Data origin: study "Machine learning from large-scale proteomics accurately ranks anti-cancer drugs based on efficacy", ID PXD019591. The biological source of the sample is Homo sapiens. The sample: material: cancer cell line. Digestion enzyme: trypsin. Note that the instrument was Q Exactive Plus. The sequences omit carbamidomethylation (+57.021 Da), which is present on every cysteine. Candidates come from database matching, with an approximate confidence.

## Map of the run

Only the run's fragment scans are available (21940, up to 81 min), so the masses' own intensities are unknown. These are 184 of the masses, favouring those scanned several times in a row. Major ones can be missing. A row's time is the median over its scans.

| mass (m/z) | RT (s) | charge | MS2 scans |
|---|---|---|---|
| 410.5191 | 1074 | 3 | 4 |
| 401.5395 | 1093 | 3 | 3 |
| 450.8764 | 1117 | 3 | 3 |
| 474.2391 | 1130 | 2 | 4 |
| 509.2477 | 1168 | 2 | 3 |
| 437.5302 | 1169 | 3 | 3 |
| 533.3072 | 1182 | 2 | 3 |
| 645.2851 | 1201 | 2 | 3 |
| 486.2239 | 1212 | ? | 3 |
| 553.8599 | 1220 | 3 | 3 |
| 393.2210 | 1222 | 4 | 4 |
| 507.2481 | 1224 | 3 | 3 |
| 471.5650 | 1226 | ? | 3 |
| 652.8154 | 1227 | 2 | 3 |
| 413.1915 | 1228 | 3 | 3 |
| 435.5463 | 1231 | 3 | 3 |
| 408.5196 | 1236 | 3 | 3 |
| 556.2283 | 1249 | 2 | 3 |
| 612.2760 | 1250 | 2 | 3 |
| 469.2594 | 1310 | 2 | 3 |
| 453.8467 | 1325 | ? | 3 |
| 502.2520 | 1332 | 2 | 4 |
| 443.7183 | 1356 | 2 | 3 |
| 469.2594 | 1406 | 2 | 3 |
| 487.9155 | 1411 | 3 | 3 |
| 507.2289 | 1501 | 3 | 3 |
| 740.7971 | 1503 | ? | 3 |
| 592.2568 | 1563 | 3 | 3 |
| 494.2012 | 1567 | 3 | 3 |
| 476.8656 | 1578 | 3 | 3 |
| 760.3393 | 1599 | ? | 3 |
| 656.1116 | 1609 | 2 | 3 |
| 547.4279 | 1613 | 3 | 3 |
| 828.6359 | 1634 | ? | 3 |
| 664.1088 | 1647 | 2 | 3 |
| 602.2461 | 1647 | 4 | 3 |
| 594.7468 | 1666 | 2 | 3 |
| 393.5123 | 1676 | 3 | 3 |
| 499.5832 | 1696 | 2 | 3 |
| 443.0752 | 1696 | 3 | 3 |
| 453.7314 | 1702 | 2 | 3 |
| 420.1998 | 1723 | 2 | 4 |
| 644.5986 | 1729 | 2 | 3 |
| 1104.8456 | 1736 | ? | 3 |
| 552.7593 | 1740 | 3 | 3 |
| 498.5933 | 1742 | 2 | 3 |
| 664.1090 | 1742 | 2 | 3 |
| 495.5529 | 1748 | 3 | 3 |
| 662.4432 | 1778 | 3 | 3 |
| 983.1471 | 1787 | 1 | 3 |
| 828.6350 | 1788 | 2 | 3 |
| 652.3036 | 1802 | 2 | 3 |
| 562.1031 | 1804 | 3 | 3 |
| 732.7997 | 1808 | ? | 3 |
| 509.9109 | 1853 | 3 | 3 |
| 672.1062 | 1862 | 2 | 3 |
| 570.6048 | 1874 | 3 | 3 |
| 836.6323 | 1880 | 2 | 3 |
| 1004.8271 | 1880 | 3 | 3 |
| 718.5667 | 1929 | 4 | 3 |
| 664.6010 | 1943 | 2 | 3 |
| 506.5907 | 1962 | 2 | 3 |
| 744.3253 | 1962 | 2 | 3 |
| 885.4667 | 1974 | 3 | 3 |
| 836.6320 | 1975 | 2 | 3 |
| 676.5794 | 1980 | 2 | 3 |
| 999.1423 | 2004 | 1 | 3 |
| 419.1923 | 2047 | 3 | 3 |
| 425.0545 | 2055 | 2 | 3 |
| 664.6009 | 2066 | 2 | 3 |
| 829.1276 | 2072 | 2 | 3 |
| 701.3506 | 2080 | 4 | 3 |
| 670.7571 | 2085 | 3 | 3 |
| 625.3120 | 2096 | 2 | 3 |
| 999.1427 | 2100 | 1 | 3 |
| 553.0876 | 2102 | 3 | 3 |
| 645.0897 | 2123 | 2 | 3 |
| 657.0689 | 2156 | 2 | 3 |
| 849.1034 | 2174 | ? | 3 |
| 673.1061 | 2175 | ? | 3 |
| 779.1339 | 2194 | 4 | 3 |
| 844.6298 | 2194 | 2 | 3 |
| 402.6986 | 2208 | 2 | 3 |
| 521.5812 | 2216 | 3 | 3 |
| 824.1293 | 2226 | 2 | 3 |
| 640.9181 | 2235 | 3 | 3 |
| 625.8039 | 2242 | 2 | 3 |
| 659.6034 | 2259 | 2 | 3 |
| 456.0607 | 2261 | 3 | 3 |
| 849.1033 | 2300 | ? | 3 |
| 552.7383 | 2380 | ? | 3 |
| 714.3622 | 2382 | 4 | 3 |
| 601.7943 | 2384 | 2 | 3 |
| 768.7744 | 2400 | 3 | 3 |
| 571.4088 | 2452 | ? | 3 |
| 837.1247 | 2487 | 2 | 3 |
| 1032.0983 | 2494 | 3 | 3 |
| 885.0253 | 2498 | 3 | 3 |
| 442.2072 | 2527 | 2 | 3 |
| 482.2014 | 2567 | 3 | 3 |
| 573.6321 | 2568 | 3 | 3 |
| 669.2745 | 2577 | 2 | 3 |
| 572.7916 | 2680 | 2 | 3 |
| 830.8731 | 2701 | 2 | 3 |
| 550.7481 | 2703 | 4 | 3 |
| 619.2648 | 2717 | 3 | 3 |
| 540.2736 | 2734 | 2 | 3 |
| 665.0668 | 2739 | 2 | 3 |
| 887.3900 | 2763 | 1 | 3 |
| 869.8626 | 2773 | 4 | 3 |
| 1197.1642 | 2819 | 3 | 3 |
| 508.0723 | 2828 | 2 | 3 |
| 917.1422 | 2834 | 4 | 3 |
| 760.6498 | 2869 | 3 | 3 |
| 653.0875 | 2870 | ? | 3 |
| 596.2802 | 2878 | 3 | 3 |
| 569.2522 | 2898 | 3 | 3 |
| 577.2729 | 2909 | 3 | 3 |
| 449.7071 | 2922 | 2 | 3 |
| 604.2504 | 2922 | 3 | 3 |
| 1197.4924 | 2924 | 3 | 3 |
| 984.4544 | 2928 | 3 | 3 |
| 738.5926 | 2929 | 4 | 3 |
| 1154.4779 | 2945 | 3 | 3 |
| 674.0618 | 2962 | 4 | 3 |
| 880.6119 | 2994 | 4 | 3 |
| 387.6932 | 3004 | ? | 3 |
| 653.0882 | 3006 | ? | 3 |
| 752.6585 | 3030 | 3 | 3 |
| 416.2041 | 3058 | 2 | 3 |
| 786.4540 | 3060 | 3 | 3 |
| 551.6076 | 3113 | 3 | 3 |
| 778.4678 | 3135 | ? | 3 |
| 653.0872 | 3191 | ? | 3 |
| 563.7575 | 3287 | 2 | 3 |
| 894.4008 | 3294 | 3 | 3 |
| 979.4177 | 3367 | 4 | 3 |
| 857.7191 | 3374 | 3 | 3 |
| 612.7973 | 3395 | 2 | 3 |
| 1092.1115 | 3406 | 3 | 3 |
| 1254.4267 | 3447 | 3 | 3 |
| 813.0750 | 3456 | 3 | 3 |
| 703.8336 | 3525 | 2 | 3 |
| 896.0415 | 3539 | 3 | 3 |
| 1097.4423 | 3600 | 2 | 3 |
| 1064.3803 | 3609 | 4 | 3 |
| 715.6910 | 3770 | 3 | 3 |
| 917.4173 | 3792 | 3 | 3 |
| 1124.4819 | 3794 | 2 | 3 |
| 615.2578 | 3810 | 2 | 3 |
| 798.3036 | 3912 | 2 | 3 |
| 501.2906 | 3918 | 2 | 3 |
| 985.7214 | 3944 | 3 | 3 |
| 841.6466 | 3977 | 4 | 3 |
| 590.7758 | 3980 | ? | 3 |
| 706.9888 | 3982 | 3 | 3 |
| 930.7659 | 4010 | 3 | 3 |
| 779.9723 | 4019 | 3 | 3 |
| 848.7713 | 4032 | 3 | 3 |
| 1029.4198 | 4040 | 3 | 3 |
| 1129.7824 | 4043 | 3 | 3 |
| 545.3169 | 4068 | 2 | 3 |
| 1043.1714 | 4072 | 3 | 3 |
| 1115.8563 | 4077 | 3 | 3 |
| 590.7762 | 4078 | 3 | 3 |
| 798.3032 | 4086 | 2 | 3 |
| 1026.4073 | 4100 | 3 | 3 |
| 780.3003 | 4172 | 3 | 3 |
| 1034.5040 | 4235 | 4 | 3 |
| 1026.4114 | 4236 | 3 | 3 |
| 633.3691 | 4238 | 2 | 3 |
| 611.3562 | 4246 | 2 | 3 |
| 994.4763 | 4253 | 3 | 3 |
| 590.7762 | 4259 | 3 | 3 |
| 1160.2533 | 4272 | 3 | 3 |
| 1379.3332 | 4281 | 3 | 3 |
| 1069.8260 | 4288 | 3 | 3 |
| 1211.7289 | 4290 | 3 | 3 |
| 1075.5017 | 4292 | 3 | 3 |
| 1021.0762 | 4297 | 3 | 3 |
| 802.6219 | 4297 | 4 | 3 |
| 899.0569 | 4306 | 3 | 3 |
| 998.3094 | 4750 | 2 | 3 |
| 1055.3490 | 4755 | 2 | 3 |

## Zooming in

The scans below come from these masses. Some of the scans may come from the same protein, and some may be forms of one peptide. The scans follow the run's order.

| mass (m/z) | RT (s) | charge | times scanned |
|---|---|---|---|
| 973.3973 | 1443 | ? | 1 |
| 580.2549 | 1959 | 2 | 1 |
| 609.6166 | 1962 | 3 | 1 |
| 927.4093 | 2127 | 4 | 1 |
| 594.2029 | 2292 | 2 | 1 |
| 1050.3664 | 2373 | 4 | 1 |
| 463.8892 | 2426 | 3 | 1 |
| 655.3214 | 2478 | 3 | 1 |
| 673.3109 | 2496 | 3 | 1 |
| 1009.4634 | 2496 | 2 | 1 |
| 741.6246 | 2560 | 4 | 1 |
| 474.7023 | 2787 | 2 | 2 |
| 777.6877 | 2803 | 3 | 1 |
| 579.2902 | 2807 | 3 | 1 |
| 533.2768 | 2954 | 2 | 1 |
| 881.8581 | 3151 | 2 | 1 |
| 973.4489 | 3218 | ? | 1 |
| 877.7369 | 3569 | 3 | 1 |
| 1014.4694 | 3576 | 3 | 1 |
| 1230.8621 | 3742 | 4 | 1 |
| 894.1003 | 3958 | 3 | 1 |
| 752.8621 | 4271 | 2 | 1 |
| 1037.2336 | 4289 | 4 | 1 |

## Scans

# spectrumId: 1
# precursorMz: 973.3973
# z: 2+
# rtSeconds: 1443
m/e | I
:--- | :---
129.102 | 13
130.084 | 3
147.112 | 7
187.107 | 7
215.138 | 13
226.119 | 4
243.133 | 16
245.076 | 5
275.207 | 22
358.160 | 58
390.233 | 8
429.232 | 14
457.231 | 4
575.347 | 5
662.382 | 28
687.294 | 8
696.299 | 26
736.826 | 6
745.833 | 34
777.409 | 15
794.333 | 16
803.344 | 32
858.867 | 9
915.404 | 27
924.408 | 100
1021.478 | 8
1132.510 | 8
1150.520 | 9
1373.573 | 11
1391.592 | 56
Interpretation: IEDVGS(ph)DEEDDSGKDKK
Confidence: 99%
Source protein: Heat shock protein HSP 90-beta (HSP90AB1, P08238) (or a close relative)
Explained peaks:
129.102  y1-H2O
130.084  y1-NH3
147.112  y1
215.138  a2
243.133  b2
245.076  internal ED
275.207  y2
358.160  b3
390.233  y3
429.232  a4
457.231  b4
575.347  y5
662.382  y6
696.299  y13-H3PO4++
745.833  y14-H3PO4++
777.409  y7
803.344  y15-H3PO4++
924.408  prec-H3PO4++
1021.478  y9
1132.510  y10-H2O
1150.520  y10
1391.592  y13-H3PO4

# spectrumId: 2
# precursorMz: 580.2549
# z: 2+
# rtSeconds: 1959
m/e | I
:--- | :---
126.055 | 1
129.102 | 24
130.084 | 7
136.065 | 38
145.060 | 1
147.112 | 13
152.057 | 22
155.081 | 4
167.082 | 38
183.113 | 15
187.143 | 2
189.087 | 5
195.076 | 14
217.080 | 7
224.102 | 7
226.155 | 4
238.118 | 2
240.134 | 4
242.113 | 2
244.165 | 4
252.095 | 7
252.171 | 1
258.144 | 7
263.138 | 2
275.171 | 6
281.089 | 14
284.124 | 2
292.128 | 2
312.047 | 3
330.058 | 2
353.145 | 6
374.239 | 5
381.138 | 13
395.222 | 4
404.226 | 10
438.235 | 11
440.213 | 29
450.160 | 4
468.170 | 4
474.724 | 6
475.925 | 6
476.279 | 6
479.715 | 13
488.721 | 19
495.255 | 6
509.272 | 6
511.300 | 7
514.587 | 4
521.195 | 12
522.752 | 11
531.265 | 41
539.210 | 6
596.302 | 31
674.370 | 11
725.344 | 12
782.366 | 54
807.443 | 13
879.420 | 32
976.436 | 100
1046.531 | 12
Interpretation: LS(ph)PGESAYQK
Confidence: 99%
Source protein: Phostensin (PPP1R18, Q6NYC8)
Explained peaks:
129.102  y1-H2O
130.084  y1-NH3
147.112  y1
183.113  b2-H3PO4
258.144  y2-NH3
275.171  y2
281.089  b2
284.124  internal PGE
438.235  y3
440.213  y8++
474.724  y9-H3PO4++
509.272  y4
531.265  prec-H3PO4++
596.302  y5
725.344  y6
782.366  y7
879.420  y8

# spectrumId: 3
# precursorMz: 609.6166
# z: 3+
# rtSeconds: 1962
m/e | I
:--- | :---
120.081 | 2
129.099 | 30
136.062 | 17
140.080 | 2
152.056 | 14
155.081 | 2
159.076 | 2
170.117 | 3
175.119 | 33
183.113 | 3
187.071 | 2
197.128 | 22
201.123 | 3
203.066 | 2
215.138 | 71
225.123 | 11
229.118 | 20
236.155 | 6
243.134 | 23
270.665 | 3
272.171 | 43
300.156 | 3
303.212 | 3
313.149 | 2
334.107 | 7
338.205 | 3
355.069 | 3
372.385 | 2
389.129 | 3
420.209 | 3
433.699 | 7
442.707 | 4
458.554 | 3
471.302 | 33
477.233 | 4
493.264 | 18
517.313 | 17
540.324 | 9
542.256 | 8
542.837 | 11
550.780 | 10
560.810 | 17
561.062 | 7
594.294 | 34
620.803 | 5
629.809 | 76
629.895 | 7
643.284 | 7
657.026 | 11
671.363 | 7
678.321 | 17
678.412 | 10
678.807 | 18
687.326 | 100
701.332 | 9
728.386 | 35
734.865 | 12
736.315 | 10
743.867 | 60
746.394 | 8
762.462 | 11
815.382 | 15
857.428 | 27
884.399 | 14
Interpretation: EIIDASDKEGMS(ph)PAKR
Confidence: 99%
Source protein: Serine/threonine-protein kinase PRP4 homolog (PRP4K, Q13523)
Explained peaks:
159.076  internal AS
175.119  y1
187.071  internal DA
201.123  internal ID-CO
203.066  internal SD
215.138  a2
225.123  b2-H2O
229.118  internal ID
236.155  y4++
243.134  b2
270.665  y5-H3PO4++
300.156  internal IDA
303.212  y2
338.205  b3-H2O
389.129  internal DASD
471.302  y4
493.264  y9-H3PO4++
540.324  y5-H3PO4
542.256  y9++
550.780  y10-H3PO4++
594.294  y11-H3PO4++
629.809  y12-H3PO4++
643.284  y11++
671.363  y6-H3PO4
678.321  b13-H3PO4++
678.807  y12++
687.326  y13-H3PO4++
728.386  y7-H3PO4
736.315  y13++
743.867  y14-H3PO4++
857.428  y8-H3PO4

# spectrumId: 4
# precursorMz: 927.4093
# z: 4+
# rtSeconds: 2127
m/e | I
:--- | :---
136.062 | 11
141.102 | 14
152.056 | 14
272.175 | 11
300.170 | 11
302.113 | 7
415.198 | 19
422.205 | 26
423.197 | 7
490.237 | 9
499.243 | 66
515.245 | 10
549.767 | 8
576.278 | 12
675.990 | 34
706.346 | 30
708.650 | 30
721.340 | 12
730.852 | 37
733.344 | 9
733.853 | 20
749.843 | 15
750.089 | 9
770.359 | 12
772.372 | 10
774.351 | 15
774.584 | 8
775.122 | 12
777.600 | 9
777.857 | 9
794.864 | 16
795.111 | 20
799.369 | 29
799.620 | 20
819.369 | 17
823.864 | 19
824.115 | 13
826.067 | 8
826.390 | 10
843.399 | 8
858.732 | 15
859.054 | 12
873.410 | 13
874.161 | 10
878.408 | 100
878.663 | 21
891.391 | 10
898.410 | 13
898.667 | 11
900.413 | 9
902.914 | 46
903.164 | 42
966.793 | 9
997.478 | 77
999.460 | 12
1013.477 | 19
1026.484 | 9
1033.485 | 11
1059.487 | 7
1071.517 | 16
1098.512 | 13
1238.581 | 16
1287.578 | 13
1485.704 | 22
Interpretation: IWDPTPSHTPAGAAT(ph)PGRGDT(ph)PGHATPGHGGATSSAR
Confidence: 45%
Other possibilities: IWDPTPSHT(ph)PAGAATPGRGDT(ph)PGHATPGHGGATSSAR 20%; IWDPT(ph)PSHTPAGAATPGRGDT(ph)PGHATPGHGGATSSAR 15%; IWDPTPS(ph)HTPAGAATPGRGDT(ph)PGHATPGHGGATSSAR 10%
These differ only in where the modification sits.
Source protein: Splicing factor 3B subunit 1 (SF3B1, O75533)
Explained peaks under the best match:
272.175  a2
300.170  b2
302.113  internal WD
415.198  b3
422.205  y9++
423.197  internal TPSH
490.237  y11-H2O++
499.243  y11++
549.767  y12++
576.278  y13-H2O++
706.346  y8
708.650  y22+++
730.852  y16++
772.372  y17-H3PO4++
823.864  y34++++
824.115  y34++++ isotope
843.399  y9
902.914  prec-H3PO4++++
903.164  prec-H3PO4++++ isotope
997.478  y11
1013.477  y22-H3PO4++
1287.578  y28-H3PO4++
1485.704  b15-H3PO4

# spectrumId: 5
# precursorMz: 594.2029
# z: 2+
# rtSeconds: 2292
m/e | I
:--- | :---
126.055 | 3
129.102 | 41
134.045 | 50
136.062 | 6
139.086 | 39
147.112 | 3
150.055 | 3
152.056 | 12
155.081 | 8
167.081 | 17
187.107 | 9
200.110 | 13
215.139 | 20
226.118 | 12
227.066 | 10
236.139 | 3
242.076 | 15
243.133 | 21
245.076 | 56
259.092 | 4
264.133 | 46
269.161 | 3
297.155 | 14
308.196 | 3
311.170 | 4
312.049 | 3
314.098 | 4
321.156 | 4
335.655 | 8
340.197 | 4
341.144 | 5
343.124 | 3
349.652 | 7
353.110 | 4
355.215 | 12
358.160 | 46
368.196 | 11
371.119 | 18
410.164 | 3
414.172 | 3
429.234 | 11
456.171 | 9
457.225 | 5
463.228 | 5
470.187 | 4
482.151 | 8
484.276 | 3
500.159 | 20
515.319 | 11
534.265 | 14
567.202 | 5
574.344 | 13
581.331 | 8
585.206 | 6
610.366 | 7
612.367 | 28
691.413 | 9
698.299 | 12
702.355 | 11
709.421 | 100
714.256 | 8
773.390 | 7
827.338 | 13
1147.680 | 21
Relative to scan 1, this peptide measures about 758.39 Da lighter. Shared peaks include that scan's b2, b3 and b4.
Interpretation: IEDVGS(ph)DEED
Confidence: 99%
Source protein: Heat shock protein HSP 90-beta (HSP90AB1, P08238) (or a close relative)
Explained peaks:
134.045  y1
215.139  a2
243.133  b2
245.076  y2-H2O
358.160  b3
429.234  a4
457.225  b4
585.206  prec-H2O++
698.299  b7-H3PO4
827.338  b8-H3PO4

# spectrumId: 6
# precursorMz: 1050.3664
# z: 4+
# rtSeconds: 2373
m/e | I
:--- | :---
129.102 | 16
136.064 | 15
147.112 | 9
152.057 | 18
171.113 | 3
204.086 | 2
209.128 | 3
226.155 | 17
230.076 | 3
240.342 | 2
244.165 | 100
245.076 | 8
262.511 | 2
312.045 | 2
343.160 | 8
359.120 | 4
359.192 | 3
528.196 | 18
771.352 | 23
Interpretation: LGGDEDGYEEEEDENS(ph)RQS(ph)EDDDS(ph)ETEKPEADDPK
Confidence: 10%
Other possibilities: LGGDEDGYEEEEDENSRQS(ph)EDDDS(ph)ET(ph)EKPEADDPK 5%; LGGDEDGYEEEEDENS(ph)RQS(ph)EDDDSET(ph)EKPEADDPK 5%; LGGDEDGYEEEEDENS(ph)RQSEDDDS(ph)ET(ph)EKPEADDPK 5%
These differ only in where the modification sits.
Source protein: SAP30-binding protein (SAP30BP, Q9UHR5), if the peptide is right
Explained peaks under the best match:
129.102  y1-H2O
147.112  y1
171.113  b2
226.155  y2-H2O
230.076  internal GGD
244.165  y2
245.076  internal DE
343.160  b4
359.120  internal DEN
359.192  y3
528.196  internal PEADD
771.352  y7

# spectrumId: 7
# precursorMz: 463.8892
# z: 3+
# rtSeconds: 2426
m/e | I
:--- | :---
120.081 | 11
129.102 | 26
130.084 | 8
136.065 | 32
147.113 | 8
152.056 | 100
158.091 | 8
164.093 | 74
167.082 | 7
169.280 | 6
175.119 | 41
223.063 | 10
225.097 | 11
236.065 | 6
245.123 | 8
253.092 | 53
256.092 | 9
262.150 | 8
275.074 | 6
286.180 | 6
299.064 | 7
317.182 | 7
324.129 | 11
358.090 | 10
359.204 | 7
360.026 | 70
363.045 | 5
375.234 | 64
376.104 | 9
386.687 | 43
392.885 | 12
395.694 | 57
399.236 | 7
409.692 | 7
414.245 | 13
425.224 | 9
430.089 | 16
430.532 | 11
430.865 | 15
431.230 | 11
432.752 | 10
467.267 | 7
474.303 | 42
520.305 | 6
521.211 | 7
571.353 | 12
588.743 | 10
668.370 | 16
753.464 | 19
Interpretation: DHASQLS(ph)PVLSR
Confidence: 90%
Other possibilities: DHAS(ph)QLSPVLSR 10%
These differ only in where the modification sits.
Source protein: Zinc finger CCCH domain-containing protein 3 (ZC3H3, Q8IXZ2)
Explained peaks under the best match:
158.091  y1-NH3
175.119  y1
225.097  a2
245.123  y2-NH3
253.092  b2
262.150  y2
286.180  y5++
324.129  b3
375.234  y3
409.692  b8-H3PO4++
431.230  prec-H3PO4+++
474.303  y4
521.211  b5-H2O
571.353  y5
753.464  y7-H3PO4

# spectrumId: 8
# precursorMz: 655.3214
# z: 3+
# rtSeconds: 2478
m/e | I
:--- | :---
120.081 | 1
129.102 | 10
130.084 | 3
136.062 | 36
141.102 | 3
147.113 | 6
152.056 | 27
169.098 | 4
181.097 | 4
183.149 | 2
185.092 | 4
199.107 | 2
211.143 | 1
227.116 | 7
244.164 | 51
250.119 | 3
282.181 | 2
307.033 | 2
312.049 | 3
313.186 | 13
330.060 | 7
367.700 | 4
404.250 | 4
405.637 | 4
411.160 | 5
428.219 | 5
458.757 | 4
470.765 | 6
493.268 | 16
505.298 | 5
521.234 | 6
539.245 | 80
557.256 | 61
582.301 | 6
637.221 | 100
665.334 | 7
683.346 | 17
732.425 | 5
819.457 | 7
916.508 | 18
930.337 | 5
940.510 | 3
Interpretation: SRPSPGTPTS(ph)PSNLTSGLK
Confidence: 95%
Source protein: Regulation of nuclear pre-mRNA domain-containing protein 2 (RPRD2, Q5VT52)
Explained peaks:
129.102  y1-H2O
130.084  y1-NH3
147.113  y1
227.116  b2-NH3
404.250  y4
458.757  y9++
493.268  y10-H3PO4++
505.298  y5
582.301  b6
665.334  b7-H2O
683.346  b7
732.425  y7
819.457  y8
916.508  y9

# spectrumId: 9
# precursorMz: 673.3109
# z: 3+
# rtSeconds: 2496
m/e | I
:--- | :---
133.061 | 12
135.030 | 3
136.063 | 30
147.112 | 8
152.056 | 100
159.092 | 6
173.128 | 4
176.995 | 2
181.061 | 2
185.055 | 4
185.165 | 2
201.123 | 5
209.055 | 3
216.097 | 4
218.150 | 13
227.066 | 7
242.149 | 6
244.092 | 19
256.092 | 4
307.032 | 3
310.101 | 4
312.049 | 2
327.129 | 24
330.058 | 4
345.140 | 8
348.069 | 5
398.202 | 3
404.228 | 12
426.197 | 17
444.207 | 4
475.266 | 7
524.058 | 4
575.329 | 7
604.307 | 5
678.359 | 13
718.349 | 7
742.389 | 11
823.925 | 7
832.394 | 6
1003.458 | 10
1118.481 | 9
Interpretation: DQTVIQNTDGNNNEAWAK
Confidence: 99%
Source protein: Serotransferrin (TF, Q29443, Bos taurus), a common contaminant
Explained peaks:
147.112  y1
159.092  imm(W)
201.123  y2-NH3
216.097  a2
218.150  y2
227.066  b2-NH3
242.149  internal IQ
244.092  b2
327.129  b3-H2O
345.140  b3
404.228  y3
426.197  b4-H2O
444.207  b4
475.266  y4
604.307  y5
718.349  y6
832.394  y7
1003.458  y9
1118.481  y10

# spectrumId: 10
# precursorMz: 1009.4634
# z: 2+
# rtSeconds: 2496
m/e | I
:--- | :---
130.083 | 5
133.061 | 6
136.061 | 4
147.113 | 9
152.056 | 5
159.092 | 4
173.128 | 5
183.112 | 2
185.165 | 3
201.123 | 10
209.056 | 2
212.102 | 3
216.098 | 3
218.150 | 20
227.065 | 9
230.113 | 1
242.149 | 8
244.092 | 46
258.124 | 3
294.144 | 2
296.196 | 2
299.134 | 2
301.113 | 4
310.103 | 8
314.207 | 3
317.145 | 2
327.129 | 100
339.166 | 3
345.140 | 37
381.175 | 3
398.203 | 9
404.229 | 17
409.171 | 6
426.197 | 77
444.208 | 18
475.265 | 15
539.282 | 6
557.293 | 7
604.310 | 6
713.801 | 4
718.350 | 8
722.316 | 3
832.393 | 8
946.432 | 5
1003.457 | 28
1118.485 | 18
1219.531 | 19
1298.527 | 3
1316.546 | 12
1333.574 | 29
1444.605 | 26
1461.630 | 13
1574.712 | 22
The same neutral mass as scan 9, in a different charge state and at about the same time. The peaks in common include scan 9's y2, y3, y4, y5, y6, y7, y9 and y10.
Interpretation: DQTVIQNTDGNNNEAWAK
Confidence: 99%
Source protein: Serotransferrin (TF, Q29443, Bos taurus), a common contaminant
Explained peaks:
147.113  y1
159.092  imm(W)
201.123  y2-NH3
212.102  internal QT-H2O
216.098  a2
218.150  y2
227.065  b2-NH3
230.113  internal QT
242.149  internal IQ
244.092  b2
258.124  internal AW
296.196  internal TVI-H2O
314.207  internal TVI
317.145  a3
327.129  b3-H2O
345.140  b3
404.229  y3
426.197  b4-H2O
444.208  b4
475.265  y4
539.282  b5-H2O
557.293  b5
604.310  y5
718.350  y6
722.316  y13-H2O++
832.393  y7
946.432  y8
1003.457  y9
1118.485  y10
1219.531  y11
1316.546  y12-NH3
1333.574  y12
1444.605  y13-NH3
1461.630  y13
1574.712  y14

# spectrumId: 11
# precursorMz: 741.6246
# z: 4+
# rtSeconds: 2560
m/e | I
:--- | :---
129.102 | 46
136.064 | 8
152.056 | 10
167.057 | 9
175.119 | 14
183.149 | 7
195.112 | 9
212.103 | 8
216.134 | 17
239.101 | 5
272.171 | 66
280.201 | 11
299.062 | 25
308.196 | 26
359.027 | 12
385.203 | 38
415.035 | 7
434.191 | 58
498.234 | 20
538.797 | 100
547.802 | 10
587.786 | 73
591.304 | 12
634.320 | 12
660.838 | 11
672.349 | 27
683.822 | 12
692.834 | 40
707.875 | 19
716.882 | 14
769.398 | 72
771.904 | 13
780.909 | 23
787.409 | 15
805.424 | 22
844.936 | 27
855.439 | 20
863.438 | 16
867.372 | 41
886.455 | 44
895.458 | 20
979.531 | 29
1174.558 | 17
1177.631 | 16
Interpretation: VSKPSQLQAHTPASQQTPPLPPYAS(ph)PR
Confidence: 90%
Source protein: Paired amphipathic helix protein Sin3a (SIN3A, Q96ST3)
Explained peaks:
175.119  y1
195.112  internal PP
216.134  internal SK
272.171  y2
308.196  internal PPL
385.203  y7-H3PO4++
434.191  y7++
538.797  b10++
587.786  y10++
672.349  y6-H3PO4
707.875  b14-H2O++
716.882  b14++
769.398  y7-H3PO4
771.904  b15-H2O++
780.909  b15++
844.936  b16++
867.372  y7
886.455  b17-H2O++
895.458  b17++
979.531  y9-H3PO4
1174.558  y10
1177.631  b11

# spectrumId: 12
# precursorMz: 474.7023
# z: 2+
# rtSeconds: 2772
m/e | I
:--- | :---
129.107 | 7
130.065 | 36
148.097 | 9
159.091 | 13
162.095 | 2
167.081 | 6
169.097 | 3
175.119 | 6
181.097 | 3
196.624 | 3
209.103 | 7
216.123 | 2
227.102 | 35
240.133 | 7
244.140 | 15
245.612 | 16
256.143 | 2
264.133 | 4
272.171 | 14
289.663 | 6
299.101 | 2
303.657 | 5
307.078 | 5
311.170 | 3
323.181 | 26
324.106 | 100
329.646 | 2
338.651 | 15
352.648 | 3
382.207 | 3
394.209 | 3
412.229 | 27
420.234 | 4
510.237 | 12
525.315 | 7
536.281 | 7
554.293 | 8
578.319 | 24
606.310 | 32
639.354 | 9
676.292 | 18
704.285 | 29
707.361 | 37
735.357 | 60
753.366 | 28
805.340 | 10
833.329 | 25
Interpretation: unidentified

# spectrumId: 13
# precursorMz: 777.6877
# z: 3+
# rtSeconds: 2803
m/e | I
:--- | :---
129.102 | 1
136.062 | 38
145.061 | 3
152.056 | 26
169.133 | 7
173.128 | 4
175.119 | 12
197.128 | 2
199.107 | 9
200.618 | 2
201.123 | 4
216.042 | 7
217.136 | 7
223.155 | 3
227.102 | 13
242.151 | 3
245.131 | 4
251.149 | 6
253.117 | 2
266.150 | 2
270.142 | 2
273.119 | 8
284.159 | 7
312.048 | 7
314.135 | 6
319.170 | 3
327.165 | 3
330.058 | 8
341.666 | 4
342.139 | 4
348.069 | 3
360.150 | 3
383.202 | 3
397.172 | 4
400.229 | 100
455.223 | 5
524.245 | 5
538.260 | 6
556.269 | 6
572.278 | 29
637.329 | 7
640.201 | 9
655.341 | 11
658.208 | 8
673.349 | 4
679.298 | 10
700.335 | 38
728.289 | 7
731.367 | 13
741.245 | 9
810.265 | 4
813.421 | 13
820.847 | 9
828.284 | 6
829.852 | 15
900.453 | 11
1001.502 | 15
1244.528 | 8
Interpretation: SGQSLTVPESTY(ph)TSIQGDPQR
Confidence: 95%
Source protein: Phosphoprotein associated with glycosphingolipid-enriched microdomains 1 (PAG1, Q9NWQ8)
Explained peaks:
145.061  b2
169.133  internal VP-CO
173.128  internal SL-CO
175.119  y1
197.128  internal VP
199.107  internal PE-CO
200.618  y3++
201.123  internal SL
216.042  imm(Y(ph))
227.102  internal PE
242.151  internal IQ
273.119  b3
314.135  internal PES
341.666  y6-H2O++
342.139  b4-H2O
360.150  b4
383.202  y3-NH3
400.229  y3
455.223  b5-H2O
556.269  b6-H2O
572.278  y5
655.341  b7-H2O
658.208  internal PESTY(ph)
673.349  b7
700.335  y6
813.421  y7
820.847  y14-H2O++
829.852  y14++
900.453  y8
1001.502  y9
1244.528  y10

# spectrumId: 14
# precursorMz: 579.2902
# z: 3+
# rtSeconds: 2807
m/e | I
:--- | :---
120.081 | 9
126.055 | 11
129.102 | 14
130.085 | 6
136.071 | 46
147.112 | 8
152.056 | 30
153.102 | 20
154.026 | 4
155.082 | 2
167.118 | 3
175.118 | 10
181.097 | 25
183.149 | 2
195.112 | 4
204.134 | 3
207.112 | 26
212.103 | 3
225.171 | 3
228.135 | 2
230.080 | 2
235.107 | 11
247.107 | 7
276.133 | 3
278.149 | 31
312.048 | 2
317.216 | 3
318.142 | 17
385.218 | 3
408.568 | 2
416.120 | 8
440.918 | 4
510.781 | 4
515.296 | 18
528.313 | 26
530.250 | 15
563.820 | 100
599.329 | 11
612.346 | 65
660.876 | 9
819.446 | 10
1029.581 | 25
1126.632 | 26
Interpretation: AYT(ph)PPPPLGPHPNLGK
Confidence: 99%
Source protein: Probable helicase with zinc finger domain (HELZ, P42694)
Explained peaks:
129.102  y1-H2O
130.085  y1-NH3
147.112  y1
155.082  internal GP
167.118  internal PP-CO
195.112  internal PP
204.134  y2
207.112  a2
212.103  internal PN
228.135  internal NL
235.107  b2
317.216  y3
318.142  b3-H3PO4
416.120  b3
440.918  y13+++
515.296  y10++
528.313  y5
563.820  y11++
599.329  internal PPLGPH
612.346  y12++
660.876  y13++
819.446  y8
1029.581  y10
1126.632  y11

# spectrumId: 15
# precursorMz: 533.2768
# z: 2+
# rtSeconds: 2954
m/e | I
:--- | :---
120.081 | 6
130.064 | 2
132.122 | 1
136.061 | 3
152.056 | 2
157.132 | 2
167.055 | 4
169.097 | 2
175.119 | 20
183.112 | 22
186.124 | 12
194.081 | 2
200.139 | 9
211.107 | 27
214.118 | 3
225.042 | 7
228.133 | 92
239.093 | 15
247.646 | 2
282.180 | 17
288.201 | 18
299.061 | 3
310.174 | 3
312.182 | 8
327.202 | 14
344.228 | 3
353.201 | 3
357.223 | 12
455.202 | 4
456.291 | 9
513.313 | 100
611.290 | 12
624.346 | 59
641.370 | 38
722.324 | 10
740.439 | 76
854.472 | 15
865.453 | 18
Interpretation: LNVQGVS(ph)LR
Confidence: 99%
Source protein: Transient receptor potential cation channel subfamily M member 2 (TRPM2, O94759)
Explained peaks:
175.119  y1
186.124  internal NV-CO
200.139  a2
211.107  b2-NH3
214.118  internal NV
228.133  b2
288.201  y2
310.174  b3-NH3
327.202  b3
357.223  y3-H3PO4
455.202  y3
456.291  y4-H3PO4
513.313  y5-H3PO4
611.290  y5
641.370  y6-H3PO4
722.324  y6-NH3
740.439  y7-H3PO4

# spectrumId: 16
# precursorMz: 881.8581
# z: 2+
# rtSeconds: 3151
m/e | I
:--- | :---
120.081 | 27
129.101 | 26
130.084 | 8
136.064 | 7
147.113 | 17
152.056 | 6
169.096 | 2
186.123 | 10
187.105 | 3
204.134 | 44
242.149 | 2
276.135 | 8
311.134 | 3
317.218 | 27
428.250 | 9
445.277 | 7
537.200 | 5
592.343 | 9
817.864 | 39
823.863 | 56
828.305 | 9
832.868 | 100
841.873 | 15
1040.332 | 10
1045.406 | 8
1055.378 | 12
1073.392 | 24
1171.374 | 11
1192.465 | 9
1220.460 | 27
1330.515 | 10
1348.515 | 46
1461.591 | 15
Interpretation: (pyro)-QSSS(ph)SRDDNMFQIGK
Confidence: 30%
Other possibilities: (pyro)-QS(ph)SSSRDDNMFQIGK 25%; (pyro)-QSSSS(ph)RDDNMFQIGK 25%; (pyro)-QSS(ph)SSRDDNMFQIGK 20%
These differ only in where the modification sits.
Source protein: Activated RNA polymerase II transcriptional coactivator p15 (SUB1, P53999)
Explained peaks under the best match:
120.081  imm(F)
129.101  y1-H2O
130.084  y1-NH3
147.113  y1
186.123  y2-H2O
187.105  y2-NH3
204.134  y2
242.149  internal QI
276.135  internal FQ
317.218  y3
428.250  y4-NH3
445.277  y4
537.200  b10-H3PO4++
592.343  y5
828.305  b8-H3PO4
832.868  prec-H3PO4++
1040.332  b9
1073.392  b10-H3PO4
1171.374  b10
1220.460  b11-H3PO4
1348.515  b12-H3PO4
1461.591  b13-H3PO4

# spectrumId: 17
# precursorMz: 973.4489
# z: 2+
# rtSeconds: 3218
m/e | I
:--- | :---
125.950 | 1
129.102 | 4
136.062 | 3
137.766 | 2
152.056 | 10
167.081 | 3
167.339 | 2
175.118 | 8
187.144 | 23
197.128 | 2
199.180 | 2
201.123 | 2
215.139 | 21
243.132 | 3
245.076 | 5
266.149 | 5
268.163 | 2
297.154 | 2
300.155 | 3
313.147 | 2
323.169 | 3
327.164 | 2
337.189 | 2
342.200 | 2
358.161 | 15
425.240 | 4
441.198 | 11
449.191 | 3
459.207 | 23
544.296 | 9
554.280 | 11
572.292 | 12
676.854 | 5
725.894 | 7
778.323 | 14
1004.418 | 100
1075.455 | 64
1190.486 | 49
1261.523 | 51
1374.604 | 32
Interpretation: TLEDILADAPESQNNCR
Confidence: 99%
Source protein: Stimulator of interferon genes protein (STING1, Q86WV6)
Explained peaks:
175.118  y1
187.144  a2
197.128  b2-H2O
215.139  b2
243.132  internal LE
245.076  internal ED
300.155  internal LAD
342.200  internal DIL
358.161  internal LED
441.198  b4-H2O
449.191  y3
459.207  b4
544.296  a5
554.280  b5-H2O
572.292  b5
778.323  y6
1004.418  y8
1075.455  y9
1190.486  y10
1261.523  y11
1374.604  y12

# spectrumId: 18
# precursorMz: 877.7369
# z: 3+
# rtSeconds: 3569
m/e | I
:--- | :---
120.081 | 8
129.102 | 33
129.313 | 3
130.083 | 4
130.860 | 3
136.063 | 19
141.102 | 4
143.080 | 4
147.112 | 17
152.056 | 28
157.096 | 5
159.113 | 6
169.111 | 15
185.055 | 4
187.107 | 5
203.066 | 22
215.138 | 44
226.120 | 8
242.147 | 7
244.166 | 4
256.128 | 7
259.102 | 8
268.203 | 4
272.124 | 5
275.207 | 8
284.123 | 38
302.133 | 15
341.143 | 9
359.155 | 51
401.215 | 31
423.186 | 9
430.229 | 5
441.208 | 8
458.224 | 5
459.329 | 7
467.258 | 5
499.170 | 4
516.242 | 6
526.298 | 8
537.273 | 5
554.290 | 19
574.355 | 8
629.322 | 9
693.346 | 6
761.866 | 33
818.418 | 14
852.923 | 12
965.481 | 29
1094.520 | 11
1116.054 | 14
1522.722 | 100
Interpretation: DSVGVSGNLS(ph)LPTTEEFEDDAIKK
Confidence: 85%
Other possibilities: DSVGVS(ph)GNLSLPTTEEFEDDAIKK 10%
These differ only in where the modification sits.
Source protein: Caspase-1 (CASP1, P29466)
Explained peaks under the best match:
120.081  imm(F)
129.102  y1-H2O
147.112  y1
157.096  internal VG
159.113  internal SV-CO
185.055  b2-H2O
187.107  internal SV
203.066  b2
259.102  internal SGN
275.207  y2
284.123  b3-H2O
302.133  b3
341.143  b4-H2O
359.155  b4
430.229  a5
458.224  b5
459.329  y4
574.355  y5
761.866  y13++
818.418  y7
852.923  y15-H3PO4++
965.481  y8
1094.520  y9
1522.722  y13

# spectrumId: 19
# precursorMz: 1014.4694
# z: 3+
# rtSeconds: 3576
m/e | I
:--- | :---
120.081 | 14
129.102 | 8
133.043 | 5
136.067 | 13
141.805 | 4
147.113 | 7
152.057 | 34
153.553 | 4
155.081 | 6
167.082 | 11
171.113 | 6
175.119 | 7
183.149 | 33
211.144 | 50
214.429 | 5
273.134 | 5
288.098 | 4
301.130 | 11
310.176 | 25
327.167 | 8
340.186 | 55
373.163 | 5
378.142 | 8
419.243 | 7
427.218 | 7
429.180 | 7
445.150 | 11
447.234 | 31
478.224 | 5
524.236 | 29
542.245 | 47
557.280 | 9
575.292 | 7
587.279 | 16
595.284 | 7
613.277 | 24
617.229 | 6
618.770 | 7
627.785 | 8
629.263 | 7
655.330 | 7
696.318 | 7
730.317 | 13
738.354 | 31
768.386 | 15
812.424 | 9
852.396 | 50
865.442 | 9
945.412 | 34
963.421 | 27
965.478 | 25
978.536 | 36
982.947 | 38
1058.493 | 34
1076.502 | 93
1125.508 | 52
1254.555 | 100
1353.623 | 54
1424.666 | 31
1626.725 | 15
Interpretation: LPS(ph)PTATSQLPLESDAVECLNYQHYK
Confidence: 90%
Source protein: Heterogeneous nuclear ribonucleoprotein K (HNRNPK, P61978)
Explained peaks:
129.102  y1-H2O
133.043  imm(C(cam))
147.113  y1
171.113  internal AV
183.149  a2
211.144  b2
273.134  internal HY-CO
301.130  internal HY
310.176  y2
340.186  internal PLE
378.142  b3
427.218  internal PLES
447.234  y3
542.245  internal PLESD
557.280  y4-H2O
575.292  y4
618.770  y9-H2O++
627.785  y9++
629.263  b6-H2O
730.317  b7-H2O
738.354  y5
852.396  y6
865.442  b9-H3PO4
945.412  b9-H2O
963.421  b9
965.478  y7
1058.493  b10-H2O
1076.502  b10
1125.508  y8
1254.555  y9
1353.623  y10
1424.666  y11
1626.725  y13

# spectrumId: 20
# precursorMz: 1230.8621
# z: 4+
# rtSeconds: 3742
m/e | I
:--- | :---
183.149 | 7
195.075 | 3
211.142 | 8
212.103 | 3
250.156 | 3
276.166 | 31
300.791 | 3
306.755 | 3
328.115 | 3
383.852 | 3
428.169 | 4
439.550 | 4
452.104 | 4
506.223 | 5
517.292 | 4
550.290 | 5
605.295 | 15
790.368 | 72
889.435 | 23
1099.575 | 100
Interpretation: none found

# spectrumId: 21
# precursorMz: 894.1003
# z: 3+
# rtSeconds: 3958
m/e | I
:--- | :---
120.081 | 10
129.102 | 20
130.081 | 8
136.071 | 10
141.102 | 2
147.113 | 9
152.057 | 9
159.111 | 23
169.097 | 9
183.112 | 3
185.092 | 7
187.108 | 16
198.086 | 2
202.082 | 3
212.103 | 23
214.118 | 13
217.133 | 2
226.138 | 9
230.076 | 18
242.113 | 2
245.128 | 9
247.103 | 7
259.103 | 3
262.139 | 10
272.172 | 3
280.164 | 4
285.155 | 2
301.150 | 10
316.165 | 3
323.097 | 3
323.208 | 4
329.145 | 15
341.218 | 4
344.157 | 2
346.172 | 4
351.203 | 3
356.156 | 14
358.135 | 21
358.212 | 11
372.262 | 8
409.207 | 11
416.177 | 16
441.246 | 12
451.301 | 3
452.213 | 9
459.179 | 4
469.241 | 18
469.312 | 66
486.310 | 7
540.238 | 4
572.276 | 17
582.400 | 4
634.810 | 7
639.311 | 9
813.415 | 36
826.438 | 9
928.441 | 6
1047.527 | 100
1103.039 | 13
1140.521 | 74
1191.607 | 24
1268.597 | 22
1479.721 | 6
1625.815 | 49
Interpretation: (carb)-SVNDQPSGNLPFLKPDDIQYFDK
Confidence: 25%
Source protein: Splicing factor 3B subunit 1 (SF3B1, O75533), if the peptide is right
Explained peaks:
120.081  imm(F)
129.102  y1-H2O
147.113  y1
185.092  internal PS
202.082  internal ND-CO
212.103  b2-H2O
214.118  internal VN
217.133  internal PF-CO
230.076  internal ND
242.113  internal PSG
245.128  internal PF
259.103  internal SGN
262.139  y2
285.155  internal GNL
316.165  a3
329.145  internal VND
344.157  b3
356.156  internal PSGN
358.135  internal NDQ
358.212  internal LPF
409.207  y3
459.179  b4
469.241  internal PSGNL
486.310  internal PFLK
572.276  y4
634.810  y10++
813.415  y6
928.441  y7
1047.527  y18++
1103.039  y19-NH3++
1140.521  y9
1268.597  y10
1625.815  y13

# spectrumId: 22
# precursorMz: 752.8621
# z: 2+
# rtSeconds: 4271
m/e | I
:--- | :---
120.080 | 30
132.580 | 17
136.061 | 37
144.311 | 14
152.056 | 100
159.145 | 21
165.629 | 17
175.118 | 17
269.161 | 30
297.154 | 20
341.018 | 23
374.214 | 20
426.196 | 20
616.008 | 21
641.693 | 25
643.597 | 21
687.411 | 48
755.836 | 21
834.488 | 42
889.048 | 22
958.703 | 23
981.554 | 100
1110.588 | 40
Interpretation: NS(ph)LEFFTVLAQR
Confidence: 99%
Source protein: Guanine nucleotide-binding protein-like 3 (GNL3, Q9BVP2)
Explained peaks:
120.080  imm(F)
175.118  y1
297.154  b3-H3PO4
374.214  y3
426.196  b4-H3PO4
687.411  y6
834.488  y7
981.554  y8
1110.588  y9

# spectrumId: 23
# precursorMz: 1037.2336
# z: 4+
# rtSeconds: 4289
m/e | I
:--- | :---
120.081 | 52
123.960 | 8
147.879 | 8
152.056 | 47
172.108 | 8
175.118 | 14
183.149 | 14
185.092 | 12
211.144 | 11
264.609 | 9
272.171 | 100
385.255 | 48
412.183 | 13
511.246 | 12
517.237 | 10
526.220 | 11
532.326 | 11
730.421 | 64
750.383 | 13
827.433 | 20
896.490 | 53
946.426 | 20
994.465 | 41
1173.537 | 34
Interpretation: SSFNPDAQVFVPIGSQDSSLSNSPSPSFGQSPS(ph)PTFIPR
Confidence: 60%
Source protein: Protein Tob2 (TOB2, Q14106), if the peptide is right
Explained peaks:
120.081  imm(F)
175.118  y1
183.149  internal PI-CO
185.092  internal SP
211.144  internal PI
272.171  y2
385.255  y3
412.183  internal PDAQ
511.246  internal PDAQV
517.237  internal PSFGQ
532.326  y4
730.421  y6
750.383  y14-H3PO4++
896.490  y8-H3PO4
946.426  b9
994.465  y8

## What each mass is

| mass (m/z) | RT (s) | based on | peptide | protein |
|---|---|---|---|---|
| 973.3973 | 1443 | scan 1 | IEDVGS(ph)DEEDDSGKDKK | HSP90AB1 (or a close relative) |
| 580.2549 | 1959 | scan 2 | LS(ph)PGESAYQK | PPP1R18 |
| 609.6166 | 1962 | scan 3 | EIIDASDKEGMS(ph)PAKR | PRP4K |
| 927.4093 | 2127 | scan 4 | IWDPTPSHTPAGAAT(ph)PGRGDT(ph)PGHATPGHGGATSSAR (site uncertain) | SF3B1 |
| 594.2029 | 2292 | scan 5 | IEDVGS(ph)DEED | HSP90AB1 (or a close relative) |
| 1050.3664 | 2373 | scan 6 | LGGDEDGYEEEEDENS(ph)RQS(ph)EDDDS(ph)ETEKPEADDPK (only a guess) | SAP30BP, if the peptide is right |
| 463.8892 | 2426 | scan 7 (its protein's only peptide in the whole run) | DHASQLS(ph)PVLSR (site uncertain) | ZC3H3 (rests on one peptide) |
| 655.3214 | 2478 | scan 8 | SRPSPGTPTS(ph)PSNLTSGLK | RPRD2 |
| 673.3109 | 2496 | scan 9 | DQTVIQNTDGNNNEAWAK | TF of Bos taurus, a contaminant |
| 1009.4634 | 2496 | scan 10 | DQTVIQNTDGNNNEAWAK | TF of Bos taurus, a contaminant |
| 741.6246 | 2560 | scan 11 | VSKPSQLQAHTPASQQTPPLPPYAS(ph)PR | SIN3A |
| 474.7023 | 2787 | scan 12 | unknown | - |
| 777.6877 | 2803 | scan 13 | SGQSLTVPESTY(ph)TSIQGDPQR | PAG1 |
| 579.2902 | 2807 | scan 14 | AYT(ph)PPPPLGPHPNLGK | HELZ |
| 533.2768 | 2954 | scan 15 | LNVQGVS(ph)LR | TRPM2 |
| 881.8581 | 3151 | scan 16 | (pyro)-QSSS(ph)SRDDNMFQIGK (site uncertain) | SUB1 |
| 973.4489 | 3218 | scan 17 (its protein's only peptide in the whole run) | TLEDILADAPESQNNCR | STING1 (rests on one peptide) |
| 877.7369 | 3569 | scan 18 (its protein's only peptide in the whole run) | DSVGVSGNLS(ph)LPTTEEFEDDAIKK (site uncertain) | CASP1 (rests on one peptide) |
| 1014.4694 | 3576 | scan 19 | LPS(ph)PTATSQLPLESDAVECLNYQHYK | HNRNPK |
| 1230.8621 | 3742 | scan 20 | unknown | - |
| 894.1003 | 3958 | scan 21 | (carb)-SVNDQPSGNLPFLKPDDIQYFDK (only a guess) | SF3B1, if the peptide is right |
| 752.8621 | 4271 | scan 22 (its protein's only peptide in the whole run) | NS(ph)LEFFTVLAQR | GNL3 (rests on one peptide) |
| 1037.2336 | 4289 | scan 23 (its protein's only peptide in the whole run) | SSFNPDAQVFVPIGSQDSSLSNSPSPSFGQSPS(ph)PTFIPR (uncertain) | TOB2, if the peptide is right (rests on one peptide) |

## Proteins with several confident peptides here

- Scans 1 and 5: 2 peptides of Heat shock protein HSP 90-beta (HSP90AB1, P08238). These scans cover residues 250-266 of its 724 residues. Each could also come from a close relative.